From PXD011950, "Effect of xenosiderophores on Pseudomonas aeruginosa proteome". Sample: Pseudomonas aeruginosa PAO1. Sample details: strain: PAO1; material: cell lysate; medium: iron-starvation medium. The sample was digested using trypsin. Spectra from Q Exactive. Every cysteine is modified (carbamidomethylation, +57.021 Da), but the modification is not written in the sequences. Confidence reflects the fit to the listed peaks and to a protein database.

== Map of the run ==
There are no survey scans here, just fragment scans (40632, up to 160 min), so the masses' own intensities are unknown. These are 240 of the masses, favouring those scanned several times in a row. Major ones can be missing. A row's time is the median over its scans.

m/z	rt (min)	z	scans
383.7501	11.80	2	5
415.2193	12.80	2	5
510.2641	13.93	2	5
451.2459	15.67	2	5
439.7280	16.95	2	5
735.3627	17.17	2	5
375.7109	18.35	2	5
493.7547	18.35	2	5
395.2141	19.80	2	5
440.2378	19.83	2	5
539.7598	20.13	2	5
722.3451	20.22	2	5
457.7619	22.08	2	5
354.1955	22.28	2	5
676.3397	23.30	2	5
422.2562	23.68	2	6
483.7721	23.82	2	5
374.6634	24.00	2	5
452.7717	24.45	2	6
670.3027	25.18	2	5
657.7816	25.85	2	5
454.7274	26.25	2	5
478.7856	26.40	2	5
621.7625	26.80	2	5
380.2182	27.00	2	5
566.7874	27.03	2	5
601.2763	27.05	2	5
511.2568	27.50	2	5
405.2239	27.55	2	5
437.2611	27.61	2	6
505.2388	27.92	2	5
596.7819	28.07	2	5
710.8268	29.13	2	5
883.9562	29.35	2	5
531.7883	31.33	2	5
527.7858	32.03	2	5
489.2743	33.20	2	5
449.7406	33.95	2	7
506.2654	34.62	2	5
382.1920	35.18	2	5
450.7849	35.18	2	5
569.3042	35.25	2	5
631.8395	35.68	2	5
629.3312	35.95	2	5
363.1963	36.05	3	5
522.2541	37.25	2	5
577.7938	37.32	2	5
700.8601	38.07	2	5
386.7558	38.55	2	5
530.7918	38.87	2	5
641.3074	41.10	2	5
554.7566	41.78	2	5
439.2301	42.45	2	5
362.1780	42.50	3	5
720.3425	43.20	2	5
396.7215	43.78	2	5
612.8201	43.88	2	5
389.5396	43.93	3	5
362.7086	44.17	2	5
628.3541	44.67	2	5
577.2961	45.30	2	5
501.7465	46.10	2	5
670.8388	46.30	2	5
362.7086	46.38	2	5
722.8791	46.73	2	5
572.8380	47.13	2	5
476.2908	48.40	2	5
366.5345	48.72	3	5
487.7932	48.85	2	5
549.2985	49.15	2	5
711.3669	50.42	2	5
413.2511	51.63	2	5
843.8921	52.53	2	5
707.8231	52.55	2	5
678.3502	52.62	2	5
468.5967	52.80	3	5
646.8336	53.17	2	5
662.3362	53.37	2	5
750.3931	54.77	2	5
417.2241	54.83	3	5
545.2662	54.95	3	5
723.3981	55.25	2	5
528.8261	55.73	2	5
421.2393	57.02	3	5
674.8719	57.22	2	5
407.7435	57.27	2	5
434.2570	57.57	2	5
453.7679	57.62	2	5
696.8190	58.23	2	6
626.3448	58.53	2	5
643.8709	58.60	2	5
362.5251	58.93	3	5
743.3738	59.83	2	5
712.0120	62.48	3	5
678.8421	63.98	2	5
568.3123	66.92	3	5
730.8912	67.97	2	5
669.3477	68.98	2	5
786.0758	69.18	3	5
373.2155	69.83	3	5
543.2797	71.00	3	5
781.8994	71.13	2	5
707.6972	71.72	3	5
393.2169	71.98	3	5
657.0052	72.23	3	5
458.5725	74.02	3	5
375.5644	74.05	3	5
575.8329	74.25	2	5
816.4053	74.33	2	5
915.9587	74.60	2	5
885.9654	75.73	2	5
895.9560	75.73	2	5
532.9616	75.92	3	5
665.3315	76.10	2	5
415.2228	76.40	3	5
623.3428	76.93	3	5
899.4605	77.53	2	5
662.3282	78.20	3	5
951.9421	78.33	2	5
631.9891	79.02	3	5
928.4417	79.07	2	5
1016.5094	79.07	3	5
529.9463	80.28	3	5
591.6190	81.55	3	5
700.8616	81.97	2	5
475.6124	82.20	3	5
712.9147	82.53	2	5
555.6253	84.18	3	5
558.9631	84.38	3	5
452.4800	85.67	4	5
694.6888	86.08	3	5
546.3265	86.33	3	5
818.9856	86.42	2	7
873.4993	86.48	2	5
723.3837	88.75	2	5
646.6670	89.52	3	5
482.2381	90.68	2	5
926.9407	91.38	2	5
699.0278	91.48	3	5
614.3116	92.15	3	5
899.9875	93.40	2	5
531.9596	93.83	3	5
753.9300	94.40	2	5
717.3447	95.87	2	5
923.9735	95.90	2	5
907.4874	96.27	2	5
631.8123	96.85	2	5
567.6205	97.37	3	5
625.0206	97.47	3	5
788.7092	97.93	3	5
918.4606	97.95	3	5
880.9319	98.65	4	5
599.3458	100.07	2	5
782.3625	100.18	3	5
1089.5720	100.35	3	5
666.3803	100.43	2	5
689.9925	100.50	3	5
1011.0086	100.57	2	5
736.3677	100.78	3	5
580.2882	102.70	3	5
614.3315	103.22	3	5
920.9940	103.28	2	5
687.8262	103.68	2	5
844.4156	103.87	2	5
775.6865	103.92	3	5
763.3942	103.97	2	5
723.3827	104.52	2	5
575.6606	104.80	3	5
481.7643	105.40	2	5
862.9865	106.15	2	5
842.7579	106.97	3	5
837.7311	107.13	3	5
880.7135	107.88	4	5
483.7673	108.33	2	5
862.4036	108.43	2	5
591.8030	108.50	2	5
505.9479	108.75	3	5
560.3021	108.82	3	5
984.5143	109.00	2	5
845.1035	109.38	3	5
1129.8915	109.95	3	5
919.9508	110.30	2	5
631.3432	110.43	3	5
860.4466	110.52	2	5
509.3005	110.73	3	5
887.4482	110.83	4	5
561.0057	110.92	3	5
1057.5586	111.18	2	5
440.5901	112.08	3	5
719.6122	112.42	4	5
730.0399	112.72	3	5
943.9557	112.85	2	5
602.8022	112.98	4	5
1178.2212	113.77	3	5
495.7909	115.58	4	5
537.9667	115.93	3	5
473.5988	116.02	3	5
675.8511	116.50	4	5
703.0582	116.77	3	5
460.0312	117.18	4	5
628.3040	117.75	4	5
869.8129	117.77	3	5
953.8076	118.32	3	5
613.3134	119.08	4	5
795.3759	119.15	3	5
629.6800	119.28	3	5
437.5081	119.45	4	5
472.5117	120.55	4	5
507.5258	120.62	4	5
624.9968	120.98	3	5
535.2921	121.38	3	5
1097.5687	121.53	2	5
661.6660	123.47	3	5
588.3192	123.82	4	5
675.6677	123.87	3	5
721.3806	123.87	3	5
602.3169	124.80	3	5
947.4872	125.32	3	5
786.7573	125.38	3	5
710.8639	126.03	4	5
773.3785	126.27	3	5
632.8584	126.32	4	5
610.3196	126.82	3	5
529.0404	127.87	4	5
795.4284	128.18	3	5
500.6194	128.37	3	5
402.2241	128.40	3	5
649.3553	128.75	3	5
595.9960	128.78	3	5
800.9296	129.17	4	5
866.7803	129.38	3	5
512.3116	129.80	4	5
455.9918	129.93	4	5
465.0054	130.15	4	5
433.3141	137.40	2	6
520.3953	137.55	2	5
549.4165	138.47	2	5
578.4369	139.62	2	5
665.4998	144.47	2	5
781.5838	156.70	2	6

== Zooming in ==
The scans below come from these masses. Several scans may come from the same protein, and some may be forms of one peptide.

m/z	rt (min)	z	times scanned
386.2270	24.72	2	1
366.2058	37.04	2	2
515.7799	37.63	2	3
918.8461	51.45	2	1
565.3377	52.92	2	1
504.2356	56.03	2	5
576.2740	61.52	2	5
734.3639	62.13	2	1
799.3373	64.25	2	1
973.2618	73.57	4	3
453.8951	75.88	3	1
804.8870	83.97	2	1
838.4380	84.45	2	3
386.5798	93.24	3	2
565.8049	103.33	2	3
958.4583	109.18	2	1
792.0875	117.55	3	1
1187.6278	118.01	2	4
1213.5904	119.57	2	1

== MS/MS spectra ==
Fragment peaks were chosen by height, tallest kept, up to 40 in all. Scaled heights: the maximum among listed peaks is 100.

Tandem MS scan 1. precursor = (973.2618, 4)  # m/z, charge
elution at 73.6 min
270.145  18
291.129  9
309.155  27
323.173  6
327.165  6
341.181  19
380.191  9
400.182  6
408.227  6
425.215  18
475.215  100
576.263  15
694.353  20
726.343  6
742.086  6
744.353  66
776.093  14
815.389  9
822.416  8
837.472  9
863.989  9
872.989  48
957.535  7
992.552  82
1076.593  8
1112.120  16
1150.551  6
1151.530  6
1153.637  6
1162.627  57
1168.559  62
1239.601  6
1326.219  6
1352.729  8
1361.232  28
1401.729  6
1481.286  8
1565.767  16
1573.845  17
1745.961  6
Fragment annotation: no ion series assigned
Plausible peptides: no reliable match

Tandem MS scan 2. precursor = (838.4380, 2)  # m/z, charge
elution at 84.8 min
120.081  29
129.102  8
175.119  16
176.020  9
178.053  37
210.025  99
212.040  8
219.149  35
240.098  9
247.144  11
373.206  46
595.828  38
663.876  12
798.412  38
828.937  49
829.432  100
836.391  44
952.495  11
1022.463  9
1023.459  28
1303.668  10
Fragment annotation: no ion series assigned
Plausible peptides: no peptide assigned

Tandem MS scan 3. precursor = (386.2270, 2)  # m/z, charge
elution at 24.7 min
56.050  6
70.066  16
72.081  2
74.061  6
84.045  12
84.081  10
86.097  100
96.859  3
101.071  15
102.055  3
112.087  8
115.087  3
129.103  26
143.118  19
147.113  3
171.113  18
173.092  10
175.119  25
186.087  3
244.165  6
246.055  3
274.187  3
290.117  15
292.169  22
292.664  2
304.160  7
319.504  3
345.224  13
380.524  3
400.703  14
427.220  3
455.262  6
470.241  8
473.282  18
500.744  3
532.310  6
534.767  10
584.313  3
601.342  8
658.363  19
Fragment annotation: 175.119 y1 +R, 274.187 y2 +V, 345.224 y3 +A, 473.282 y4 +Q, 601.342 y5 +Q, 658.363 y6 +G, 171.113 b2 +LG, 584.313 y5-NH3, 292.664 y5-NH3++, 143.118 a2, 186.087 GQ internal, 72.081 Imm-V, 84.045 Imm-Q-NH3, 86.097 Imm-L/I, 101.071 Imm-Q, 112.087 Imm-R-NH3
Plausible peptides: {"LGQQAVR": "99%"}
From: 5-methylphenazine-1-carboxylate 1-monooxygenase (phzS, Q9HWG9)

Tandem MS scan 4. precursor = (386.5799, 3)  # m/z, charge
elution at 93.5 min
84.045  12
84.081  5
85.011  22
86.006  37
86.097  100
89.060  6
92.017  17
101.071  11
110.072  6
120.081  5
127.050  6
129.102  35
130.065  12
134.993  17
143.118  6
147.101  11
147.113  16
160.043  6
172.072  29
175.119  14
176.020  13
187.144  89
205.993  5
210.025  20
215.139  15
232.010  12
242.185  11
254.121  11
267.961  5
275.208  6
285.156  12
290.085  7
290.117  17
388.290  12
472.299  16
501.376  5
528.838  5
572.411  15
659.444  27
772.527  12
Fragment annotation: 147.113 y1 +K, 275.208 y2 +K, 388.290 y3 +L, 501.376 y4 +I, 572.411 y5 +A, 659.444 y6 +S, 772.527 y7 +L, 472.299 y9++ +GN, 528.838 y10++ +L, 215.139 b2 +TL, 129.102 y1-H2O, 187.144 a2, 172.072 GN internal, 242.185 LK internal, 285.156 LGN internal, 84.081 Imm-K-NH3, 86.097 Imm-L/I
Plausible peptides: {"TLGNLSAILKK": "99%"}
From: DUF1993 domain-containing protein (PA0055, Q9I777)

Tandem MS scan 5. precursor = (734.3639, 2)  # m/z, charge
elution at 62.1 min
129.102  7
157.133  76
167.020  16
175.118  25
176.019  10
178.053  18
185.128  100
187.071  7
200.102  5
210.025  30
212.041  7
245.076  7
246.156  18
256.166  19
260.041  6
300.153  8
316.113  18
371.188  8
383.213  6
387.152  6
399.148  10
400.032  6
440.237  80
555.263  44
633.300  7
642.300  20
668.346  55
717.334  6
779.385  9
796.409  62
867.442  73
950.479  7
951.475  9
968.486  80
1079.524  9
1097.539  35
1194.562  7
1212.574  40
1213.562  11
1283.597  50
Fragment annotation: 175.118 y1 +R, 246.156 y2 +A, 383.213 y3 +H, 440.237 y4 +G, 555.263 y5 +D, 668.346 y6 +L, 796.409 y7 +Q, 867.442 y8 +A, 968.486 y9 +T, 1097.539 y10 +E, 1212.574 y11 +D, 1283.597 y12 +A, 642.300 y12++, 185.128 b2 +AL, 256.166 b3 +A, 371.188 b4 +D, 779.385 y7-NH3, 950.479 y9-H2O, 951.475 y9-NH3, 1079.524 y10-H2O, 1194.562 y11-H2O, 633.300 y12-H2O++, 157.133 a2, 187.071 AD internal, 200.102 AQ internal, 245.076 DE internal, 300.153 LAD internal, 316.113 ADE internal
Plausible peptides: {"ALADETAQLDGHAR": "98%"}
From: Methyl-accepting chemotaxis protein McpA (mcpA, Q9I6V2)

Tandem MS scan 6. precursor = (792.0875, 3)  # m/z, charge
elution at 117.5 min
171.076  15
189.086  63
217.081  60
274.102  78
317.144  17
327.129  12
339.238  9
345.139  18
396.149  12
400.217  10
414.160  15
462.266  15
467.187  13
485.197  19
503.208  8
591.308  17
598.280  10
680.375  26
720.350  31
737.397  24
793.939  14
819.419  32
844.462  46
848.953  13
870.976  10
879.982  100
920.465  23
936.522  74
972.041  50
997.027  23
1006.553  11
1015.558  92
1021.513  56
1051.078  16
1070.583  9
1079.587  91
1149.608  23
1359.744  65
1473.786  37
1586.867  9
Fragment annotation: 462.266 y4, 591.308 y5 +E, 720.350 y6 +E, 819.419 y7 +V, 920.465 y8 +T, 1021.513 y9 +T, 1149.608 y10 +K, 1359.744 y12 +PL, 680.375 y12++, 1473.786 y13 +N, 737.397 y13++, 1586.867 y14 +I, 793.939 y14++, 844.462 y15++ +T, 879.982 y16++ +A, 936.522 y17++ +L, 972.041 y18++ +A, 1015.558 y19++ +S, 1051.078 y20++ +A, 1079.587 y21++ +G, 217.081 b2 +SE, 274.102 b3 +G, 345.139 b4 +A, 503.208 b6 +SA, 870.976 y16-H2O++, 1006.553 y19-H2O++, 1070.583 y21-H2O++, 327.129 b4-H2O, 414.160 b5-H2O, 485.197 b6-H2O, 598.280 b7-H2O, 189.086 a2, 317.144 a4, 339.238 PLK internal, 400.217 ATIN internal
Plausible peptides: {"SEGASALATINPLKTTVEESLSR": "99%"}
From: Type IV major pilin protein PilA (pilA, P04739)

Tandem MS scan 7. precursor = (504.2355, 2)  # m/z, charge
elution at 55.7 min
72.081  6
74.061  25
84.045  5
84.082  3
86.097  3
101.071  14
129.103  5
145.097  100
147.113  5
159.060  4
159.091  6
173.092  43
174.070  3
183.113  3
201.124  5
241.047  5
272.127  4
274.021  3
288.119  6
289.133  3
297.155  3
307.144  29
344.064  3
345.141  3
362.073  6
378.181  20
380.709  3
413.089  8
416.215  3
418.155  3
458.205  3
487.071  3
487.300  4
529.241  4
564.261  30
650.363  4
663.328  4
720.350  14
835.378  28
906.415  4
Fragment annotation: 147.113 y1 +K, 307.144 y2 +C, 378.181 y3 +A, 564.261 y4 +W, 663.328 y5 +V, 720.350 y6 +G, 835.378 y7 +D, 906.415 y8 +A, 173.092 b2 +TA, 288.119 b3 +D, 345.141 b4 +G, 129.103 y1-H2O, 289.133 y2-H2O, 74.061 a1, 145.097 a2, 272.127 DGV internal, 418.155 WAC internal, 458.205 DGVW internal, 72.081 Imm-V, 84.082 Imm-K-NH3, 159.091 Imm-W
Plausible peptides: {"TADGVWACK": "99%"}
From: Type IV major pilin protein PilA (pilA, P04739)

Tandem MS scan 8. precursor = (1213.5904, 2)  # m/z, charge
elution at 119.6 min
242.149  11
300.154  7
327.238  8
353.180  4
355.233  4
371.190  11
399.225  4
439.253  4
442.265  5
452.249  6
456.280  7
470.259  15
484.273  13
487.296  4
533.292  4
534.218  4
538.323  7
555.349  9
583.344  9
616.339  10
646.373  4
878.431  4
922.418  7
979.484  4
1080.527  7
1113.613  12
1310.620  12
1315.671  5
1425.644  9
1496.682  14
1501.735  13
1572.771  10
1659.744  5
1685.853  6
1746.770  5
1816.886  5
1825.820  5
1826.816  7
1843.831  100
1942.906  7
Fragment annotation: 487.296 y4, 616.339 y5 +E, 878.431 y7 +FD, 979.484 y8 +T, 1080.527 y9 +T, 1310.620 y11 +TE, 1425.644 y12 +D, 1496.682 y13 +A, 1659.744 y14 +Y, 1746.770 y15 +S, 1843.831 y16 +P, 922.418 y16++, 1942.906 y17 +V, 242.149 b3 +LAG, 355.233 b4 +L, 484.273 b5 +E, 583.344 b6 +V, 1825.820 y16-H2O, 1826.816 y16-NH3, 327.238 a4, 456.280 a5, 555.349 a6, 300.154 GLE internal, 353.180 ELQ-H2O internal, 371.190 ELQ internal, 399.225 GLEV internal, 439.253 LEVP internal, 534.218 PSYAD internal
Plausible peptides: {"LAGLEVPSYADTETTFDELQAR": "99%"}
From: DUF1993 domain-containing protein (PA0055, Q9I777)

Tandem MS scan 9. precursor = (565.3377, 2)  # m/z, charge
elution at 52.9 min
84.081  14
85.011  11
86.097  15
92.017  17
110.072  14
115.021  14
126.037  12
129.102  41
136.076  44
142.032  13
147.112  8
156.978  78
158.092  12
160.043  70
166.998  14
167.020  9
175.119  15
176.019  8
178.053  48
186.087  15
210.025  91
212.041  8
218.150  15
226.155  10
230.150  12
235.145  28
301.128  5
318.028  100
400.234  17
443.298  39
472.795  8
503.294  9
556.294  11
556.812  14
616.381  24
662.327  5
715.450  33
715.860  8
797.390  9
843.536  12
Fragment annotation: 175.119 y1 +R, 503.294 y4 +TLN, 616.381 y5 +I, 715.450 y6 +V, 843.536 y7 +K, 472.795 y8++ +T, 186.087 b2 +NA, 158.092 a2, 84.081 Imm-K-NH3, 86.097 Imm-L/I
Plausible peptides: {"NATKVITLNR": "99%"}
From: Type IV major pilin protein PilA (pilA, P04739)

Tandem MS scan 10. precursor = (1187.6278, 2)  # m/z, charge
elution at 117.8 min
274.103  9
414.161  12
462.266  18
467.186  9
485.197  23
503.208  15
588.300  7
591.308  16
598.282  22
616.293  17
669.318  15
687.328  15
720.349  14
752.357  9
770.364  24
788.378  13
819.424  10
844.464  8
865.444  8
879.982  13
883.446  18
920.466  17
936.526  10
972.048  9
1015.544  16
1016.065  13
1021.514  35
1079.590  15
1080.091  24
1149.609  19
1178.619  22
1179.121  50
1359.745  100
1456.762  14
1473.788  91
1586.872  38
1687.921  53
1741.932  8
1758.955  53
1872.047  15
The same neutral mass as scan 6, in a different charge state and at about the same time. Recurring here: scan 6's y12, y13, y14, y15++, y16++, y17++, y18++ and y21++.
Fragment annotation: 462.266 y4, 591.308 y5 +E, 720.349 y6 +E, 819.424 y7 +V, 920.466 y8 +T, 1021.514 y9 +T, 1149.609 y10 +K, 1359.745 y12 +PL, 1473.788 y13 +N, 1586.872 y14 +I, 1687.921 y15 +T, 844.464 y15++, 1758.955 y16 +A, 879.982 y16++, 1872.047 y17 +L, 936.526 y17++, 972.048 y18++ +A, 1079.590 y21++ +GAS, 274.103 b3 +SEG, 503.208 b6 +ASA, 616.293 b7 +L, 687.328 b8 +A, 788.378 b9 +T, 1456.762 y13-NH3, 1741.932 y16-NH3, 414.161 b5-H2O, 485.197 b6-H2O, 598.282 b7-H2O, 669.318 b8-H2O, 770.364 b9-H2O, 883.446 b10-H2O, 588.300 a7, 1178.619 precursor-H2O++, 1179.121 precursor-NH3++, 1080.091 y21++ isotope
Plausible peptides: {"SEGASALATINPLKTTVEESLSR": "99%"}
From: Type IV major pilin protein PilA (pilA, P04739)

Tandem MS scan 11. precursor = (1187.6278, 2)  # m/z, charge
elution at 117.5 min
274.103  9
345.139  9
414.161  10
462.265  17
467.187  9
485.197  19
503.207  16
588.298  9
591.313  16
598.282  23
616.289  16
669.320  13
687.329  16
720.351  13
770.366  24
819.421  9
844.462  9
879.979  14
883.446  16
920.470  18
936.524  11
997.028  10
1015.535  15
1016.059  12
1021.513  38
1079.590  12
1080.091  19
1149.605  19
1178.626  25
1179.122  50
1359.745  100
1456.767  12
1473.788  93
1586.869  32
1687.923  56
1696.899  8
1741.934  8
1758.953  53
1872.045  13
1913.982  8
Same precursor as scan 10 and at about the same time. Recurring here: that scan's y14, y15, y15++, y16, y16++, y17, y17++ and y21++.
Fragment annotation: 462.265 y4, 591.313 y5 +E, 720.351 y6 +E, 819.421 y7 +V, 920.470 y8 +T, 1021.513 y9 +T, 1149.605 y10 +K, 1359.745 y12 +PL, 1473.788 y13 +N, 1586.869 y14 +I, 1687.923 y15 +T, 844.462 y15++, 1758.953 y16 +A, 879.979 y16++, 1872.045 y17 +L, 936.524 y17++, 1079.590 y21++, 274.103 b3 +SEG, 345.139 b4 +A, 503.207 b6 +SA, 616.289 b7 +L, 687.329 b8 +A, 1456.767 y13-NH3, 1741.934 y16-NH3, 414.161 b5-H2O, 485.197 b6-H2O, 598.282 b7-H2O, 669.320 b8-H2O, 770.366 b9-H2O, 883.446 b10-H2O, 588.298 a7, 1178.626 precursor-H2O++, 1179.122 precursor-NH3++, 1080.091 y21++ isotope
Plausible peptides: {"SEGASALATINPLKTTVEESLSR": "99%"}
From: Type IV major pilin protein PilA (pilA, P04739)

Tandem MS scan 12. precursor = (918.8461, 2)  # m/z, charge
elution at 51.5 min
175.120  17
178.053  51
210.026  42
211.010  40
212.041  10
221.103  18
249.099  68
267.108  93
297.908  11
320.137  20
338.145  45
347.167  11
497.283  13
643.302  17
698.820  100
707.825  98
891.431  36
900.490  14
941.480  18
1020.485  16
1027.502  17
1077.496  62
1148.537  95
Fragment annotation: no ion series assigned
Plausible peptides: no reliable match

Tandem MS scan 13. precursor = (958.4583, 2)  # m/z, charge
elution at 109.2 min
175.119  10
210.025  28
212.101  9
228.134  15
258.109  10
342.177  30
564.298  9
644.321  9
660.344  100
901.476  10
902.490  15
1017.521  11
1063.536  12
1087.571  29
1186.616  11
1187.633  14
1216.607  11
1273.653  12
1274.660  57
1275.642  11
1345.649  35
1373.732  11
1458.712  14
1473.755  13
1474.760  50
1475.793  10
Fragment annotation: 175.119 y1 +R, 902.490 y8, 1087.571 y10 +GQ, 1216.607 y11 +E, 1345.649 y12 +E, 212.101 b2 +NP
Plausible peptides: {"NPDMLEEGQDVLITGER": "90%"}
From: Probable transcriptional regulator (PA0159, Q9I6X3)
Probably co-isolated: NLNVTVSGLDQLPPQYR/2 at m/z 957.51, with 228.134 b2, 342.177 b3, 660.344 y5, 1186.616 y10, 1273.653 y11, 1473.755 y13

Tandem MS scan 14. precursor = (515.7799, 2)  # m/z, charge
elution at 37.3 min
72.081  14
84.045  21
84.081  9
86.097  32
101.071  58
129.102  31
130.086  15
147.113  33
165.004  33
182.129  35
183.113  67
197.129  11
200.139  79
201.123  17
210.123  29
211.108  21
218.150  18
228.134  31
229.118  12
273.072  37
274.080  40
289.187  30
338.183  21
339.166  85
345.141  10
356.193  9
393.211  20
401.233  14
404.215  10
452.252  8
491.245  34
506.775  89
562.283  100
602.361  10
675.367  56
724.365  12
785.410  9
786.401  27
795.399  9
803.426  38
Fragment annotation: 147.113 y1 +K, 218.150 y2 +A, 289.187 y3 +A, 404.215 y4 +D, 491.245 y5 +S, 562.283 y6 +A, 675.367 y7 +I, 803.426 y8 +Q, 228.134 b2 +QV, 356.193 b3 +Q, 129.102 y1-H2O, 130.086 y1-NH3, 201.123 y2-NH3, 785.410 y8-H2O, 786.401 y8-NH3, 393.211 y8-H2O++, 210.123 b2-H2O, 211.108 b2-NH3, 339.166 b3-NH3, 452.252 b4-NH3, 724.365 b7-H2O, 795.399 b8-H2O, 101.071 a1, 200.139 a2, 506.775 precursor-H2O++, 345.141 ASDA internal, 72.081 Imm-V, 84.045 Imm-Q-NH3, 84.081 Imm-K-NH3, 86.097 Imm-L/I
Plausible peptides: {"QVQIASDAAK": "99%"}
From: DUF1993 domain-containing protein (PA0055, Q9I777)

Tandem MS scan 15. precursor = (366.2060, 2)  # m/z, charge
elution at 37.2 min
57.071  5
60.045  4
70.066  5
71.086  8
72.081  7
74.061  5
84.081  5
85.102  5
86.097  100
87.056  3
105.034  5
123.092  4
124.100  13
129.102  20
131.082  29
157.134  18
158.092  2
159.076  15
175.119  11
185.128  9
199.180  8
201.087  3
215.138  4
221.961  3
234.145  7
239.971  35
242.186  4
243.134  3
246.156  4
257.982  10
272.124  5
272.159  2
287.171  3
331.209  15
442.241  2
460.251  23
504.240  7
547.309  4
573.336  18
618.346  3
Fragment annotation: 175.119 y1 +R, 331.209 y3 +GV, 460.251 y4 +E, 573.336 y5 +L, 287.171 y5++, 159.076 b2 +SA, 272.159 b3 +L, 158.092 y1-NH3, 442.241 y4-H2O, 60.045 a1, 131.082 a2, 157.134 AL-CO internal, 185.128 AL internal, 215.138 LE-CO internal, 243.134 LE internal, 72.081 Imm-V, 86.097 Imm-L/I
Plausible peptides: {"SALEGVR": "60%"}
From: RNA polymerase sigma factor RpoD (ALP65_01524, A0A3M5DJC0), if the peptide is right

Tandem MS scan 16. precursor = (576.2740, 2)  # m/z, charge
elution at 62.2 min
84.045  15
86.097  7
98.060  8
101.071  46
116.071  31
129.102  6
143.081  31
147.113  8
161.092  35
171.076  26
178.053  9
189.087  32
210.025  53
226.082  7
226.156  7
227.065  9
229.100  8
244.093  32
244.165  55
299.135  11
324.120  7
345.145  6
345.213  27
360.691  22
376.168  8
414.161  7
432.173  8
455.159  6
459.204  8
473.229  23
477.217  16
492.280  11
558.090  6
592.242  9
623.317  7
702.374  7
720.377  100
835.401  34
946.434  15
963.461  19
Fragment annotation: 147.113 y1 +K, 244.165 y2 +P, 345.213 y3 +T, 492.280 y4 +F, 623.317 y5 +M, 720.377 y6 +P, 360.691 y6++, 835.401 y7 +D, 963.461 y8 +Q, 189.087 b2 +ST, 432.173 b4 +QD, 129.102 y1-H2O, 226.156 y2-H2O, 946.434 y8-NH3, 473.229 y8-H2O++, 171.076 b2-H2O, 299.135 b3-H2O, 414.161 b4-H2O, 161.092 a2, 229.100 PM internal, 244.093 QD internal, 376.168 PMF internal, 477.217 PMFT internal, 84.045 Imm-Q-NH3, 101.071 Imm-Q
Plausible peptides: {"STQDPMFTPK": "99%"}
From: Type IV major pilin protein PilA (pilA, P04739)

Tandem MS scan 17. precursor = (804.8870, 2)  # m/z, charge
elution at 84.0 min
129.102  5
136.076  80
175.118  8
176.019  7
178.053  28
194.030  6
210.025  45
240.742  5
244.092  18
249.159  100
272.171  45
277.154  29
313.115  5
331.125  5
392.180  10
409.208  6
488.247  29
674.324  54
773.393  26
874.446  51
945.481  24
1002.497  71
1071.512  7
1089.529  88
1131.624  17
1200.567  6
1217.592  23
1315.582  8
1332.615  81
Fragment annotation: 175.118 y1 +R, 272.171 y2 +P, 488.247 y4 +SE, 674.324 y5 +W, 773.393 y6 +V, 874.446 y7 +T, 945.481 y8 +A, 1002.497 y9 +G, 1089.529 y10 +S, 1217.592 y11 +Q, 1332.615 y12 +D, 277.154 b2 +YI, 392.180 b3 +D, 1071.512 y10-H2O, 1200.567 y11-NH3, 1315.582 y12-NH3, 249.159 a2, 244.092 DQ internal, 313.115 DQS-H2O internal, 331.125 DQS internal, 136.076 Imm-Y
Plausible peptides: {"YIDQSGATVWSEPR": "99%"}
From: 5-methylphenazine-1-carboxylate 1-monooxygenase (phzS, Q9HWG9)

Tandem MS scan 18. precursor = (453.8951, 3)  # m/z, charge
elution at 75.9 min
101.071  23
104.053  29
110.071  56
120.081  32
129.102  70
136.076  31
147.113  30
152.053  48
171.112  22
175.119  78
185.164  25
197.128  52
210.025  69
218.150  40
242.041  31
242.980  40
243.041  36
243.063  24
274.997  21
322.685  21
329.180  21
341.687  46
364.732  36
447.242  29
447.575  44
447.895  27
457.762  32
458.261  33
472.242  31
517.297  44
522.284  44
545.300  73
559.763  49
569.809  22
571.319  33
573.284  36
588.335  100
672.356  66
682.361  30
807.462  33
Fragment annotation: 175.119 y1 +R, 545.300 y5, 682.361 y6 +H, 341.687 y6++, 559.763 y10++, 329.180 b3 +QLS, 101.071 a1, 447.895 precursor-H2O+++, 110.071 Imm-H, 120.081 Imm-F
Plausible peptides: {"QLSDSFHGLAER": "90%"}
From: Methyl-accepting chemotaxis protein McpA (mcpA, Q9I6V2)
Probably co-isolated: VTKEDVVAAVEAK/3 at m/z 453.59, with 147.113 y1, 218.150 y2, 458.261 b4, 517.297 y5, 573.284 b5, 588.335 y6, 672.356 b6

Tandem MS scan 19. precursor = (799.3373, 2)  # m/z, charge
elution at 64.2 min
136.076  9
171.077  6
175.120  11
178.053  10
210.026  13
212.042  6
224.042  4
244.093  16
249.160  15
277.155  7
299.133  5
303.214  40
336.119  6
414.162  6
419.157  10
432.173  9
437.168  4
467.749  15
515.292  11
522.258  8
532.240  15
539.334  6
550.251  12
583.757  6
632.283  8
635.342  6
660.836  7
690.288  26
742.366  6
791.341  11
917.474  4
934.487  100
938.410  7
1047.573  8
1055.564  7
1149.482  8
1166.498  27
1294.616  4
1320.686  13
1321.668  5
Compared with scan 16, this peptide measures about 446.13 Da heavier. The peaks in common include that scan's b4. Shifted by that mass, divided by the ion's charge: scan 16's y2 to 690.288 (y6 here), y3 to 791.341 (y7 here), y4 to 938.410 (y8 here), y6 to 1166.498 (y10 here), y6++ to 583.757 (y10++ here).
Fragment annotation: 690.288 y6, 791.341 y7 +T, 938.410 y8 +F, 1166.498 y10 +PM, 583.757 y10++, 432.173 b4, 1149.482 y10-NH3, 171.077 b2-H2O, 299.133 b3-H2O, 414.162 b4-H2O
Plausible peptides: {"STQDPMFTPKGCDN": "90%"}
From: Type IV major pilin protein PilA (pilA, P04739)
Probably co-isolated: IYGDTIPGHQPDKR/2 at m/z 798.91, with 175.120 y1, 277.155 b2, 303.214 y2, 515.292 y4, 550.251 b5, 934.487 y8, 1047.573 y9, 1294.616 b12

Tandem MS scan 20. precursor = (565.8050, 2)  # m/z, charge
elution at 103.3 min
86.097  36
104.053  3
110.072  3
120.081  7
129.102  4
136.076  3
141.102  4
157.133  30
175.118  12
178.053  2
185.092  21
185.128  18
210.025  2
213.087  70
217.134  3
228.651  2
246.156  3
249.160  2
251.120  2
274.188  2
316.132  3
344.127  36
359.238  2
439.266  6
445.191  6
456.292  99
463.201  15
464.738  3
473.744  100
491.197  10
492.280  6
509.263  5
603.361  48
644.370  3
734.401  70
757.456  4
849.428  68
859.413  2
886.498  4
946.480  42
Fragment annotation: 175.118 y1 +R, 246.156 y2 +A, 359.238 y3 +L, 456.292 y4 +P, 603.361 y5 +F, 734.401 y6 +M, 849.428 y7 +D, 946.480 y8 +P, 473.744 y8++, 509.263 y9++ +A, 185.128 b2 +LA, 439.266 y4-NH3, 464.738 y8-H2O++, 157.133 a2, 185.092 PD-CO internal, 213.087 PD internal, 344.127 PDM internal, 491.197 PDMF internal, 86.097 Imm-L/I, 104.053 Imm-M, 120.081 Imm-F
Plausible peptides: {"LAPDMFPLAR": "99%"}
From: DUF1993 domain-containing protein (PA0055, Q9I777)

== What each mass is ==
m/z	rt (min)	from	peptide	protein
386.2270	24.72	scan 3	LGQQAVR	phzS
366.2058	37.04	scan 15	SALEGVR (uncertain)	RNA polymerase sigma factor RpoD (A0A3M5DJC0), if the peptide is right
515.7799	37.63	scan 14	QVQIASDAAK	DUF1993 domain-containing protein (Q9I777)
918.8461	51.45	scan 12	unassigned	-
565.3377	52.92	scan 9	NATKVITLNR	pilA
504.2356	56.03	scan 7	TADGVWACK	pilA
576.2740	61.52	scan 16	STQDPMFTPK	pilA
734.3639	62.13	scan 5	ALADETAQLDGHAR	mcpA
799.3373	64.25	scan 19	STQDPMFTPKGCDN	pilA
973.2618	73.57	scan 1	unassigned	-
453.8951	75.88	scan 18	QLSDSFHGLAER	mcpA
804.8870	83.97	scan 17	YIDQSGATVWSEPR	phzS
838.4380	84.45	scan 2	unassigned	-
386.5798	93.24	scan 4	TLGNLSAILKK	DUF1993 domain-containing protein (Q9I777)
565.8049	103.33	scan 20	LAPDMFPLAR	DUF1993 domain-containing protein (Q9I777)
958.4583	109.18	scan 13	NPDMLEEGQDVLITGER	Probable transcriptional regulator (Q9I6X3)
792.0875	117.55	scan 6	SEGASALATINPLKTTVEESLSR	pilA
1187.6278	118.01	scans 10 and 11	SEGASALATINPLKTTVEESLSR	pilA
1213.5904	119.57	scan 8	LAGLEVPSYADTETTFDELQAR	DUF1993 domain-containing protein (Q9I777)

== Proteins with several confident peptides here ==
- Scans 3 and 17: 2 peptides of 5-methylphenazine-1-carboxylate 1-monooxygenase (phzS, Q9HWG9). These scans cover residues 78-91 and 121-127 of its 402 residues.
- Scans 4, 8, 14 and 20: 4 peptides of DUF1993 domain-containing protein (PA0055, Q9I777). These scans cover residues 16-26, 46-65 and 71-92 of its 168 residues.
- Scans 5 and 18: 2 peptides of Methyl-accepting chemotaxis protein McpA (mcpA, Q9I6V2). These scans cover residues 84-97 and 109-120 of its 390 residues.
- Scans 6, 7, 9, 10, 11, 16 and 19: 5 peptides of Type IV major pilin protein PilA (pilA, P04739). These scans cover residues 37-59 and 117-149 of its 149 residues.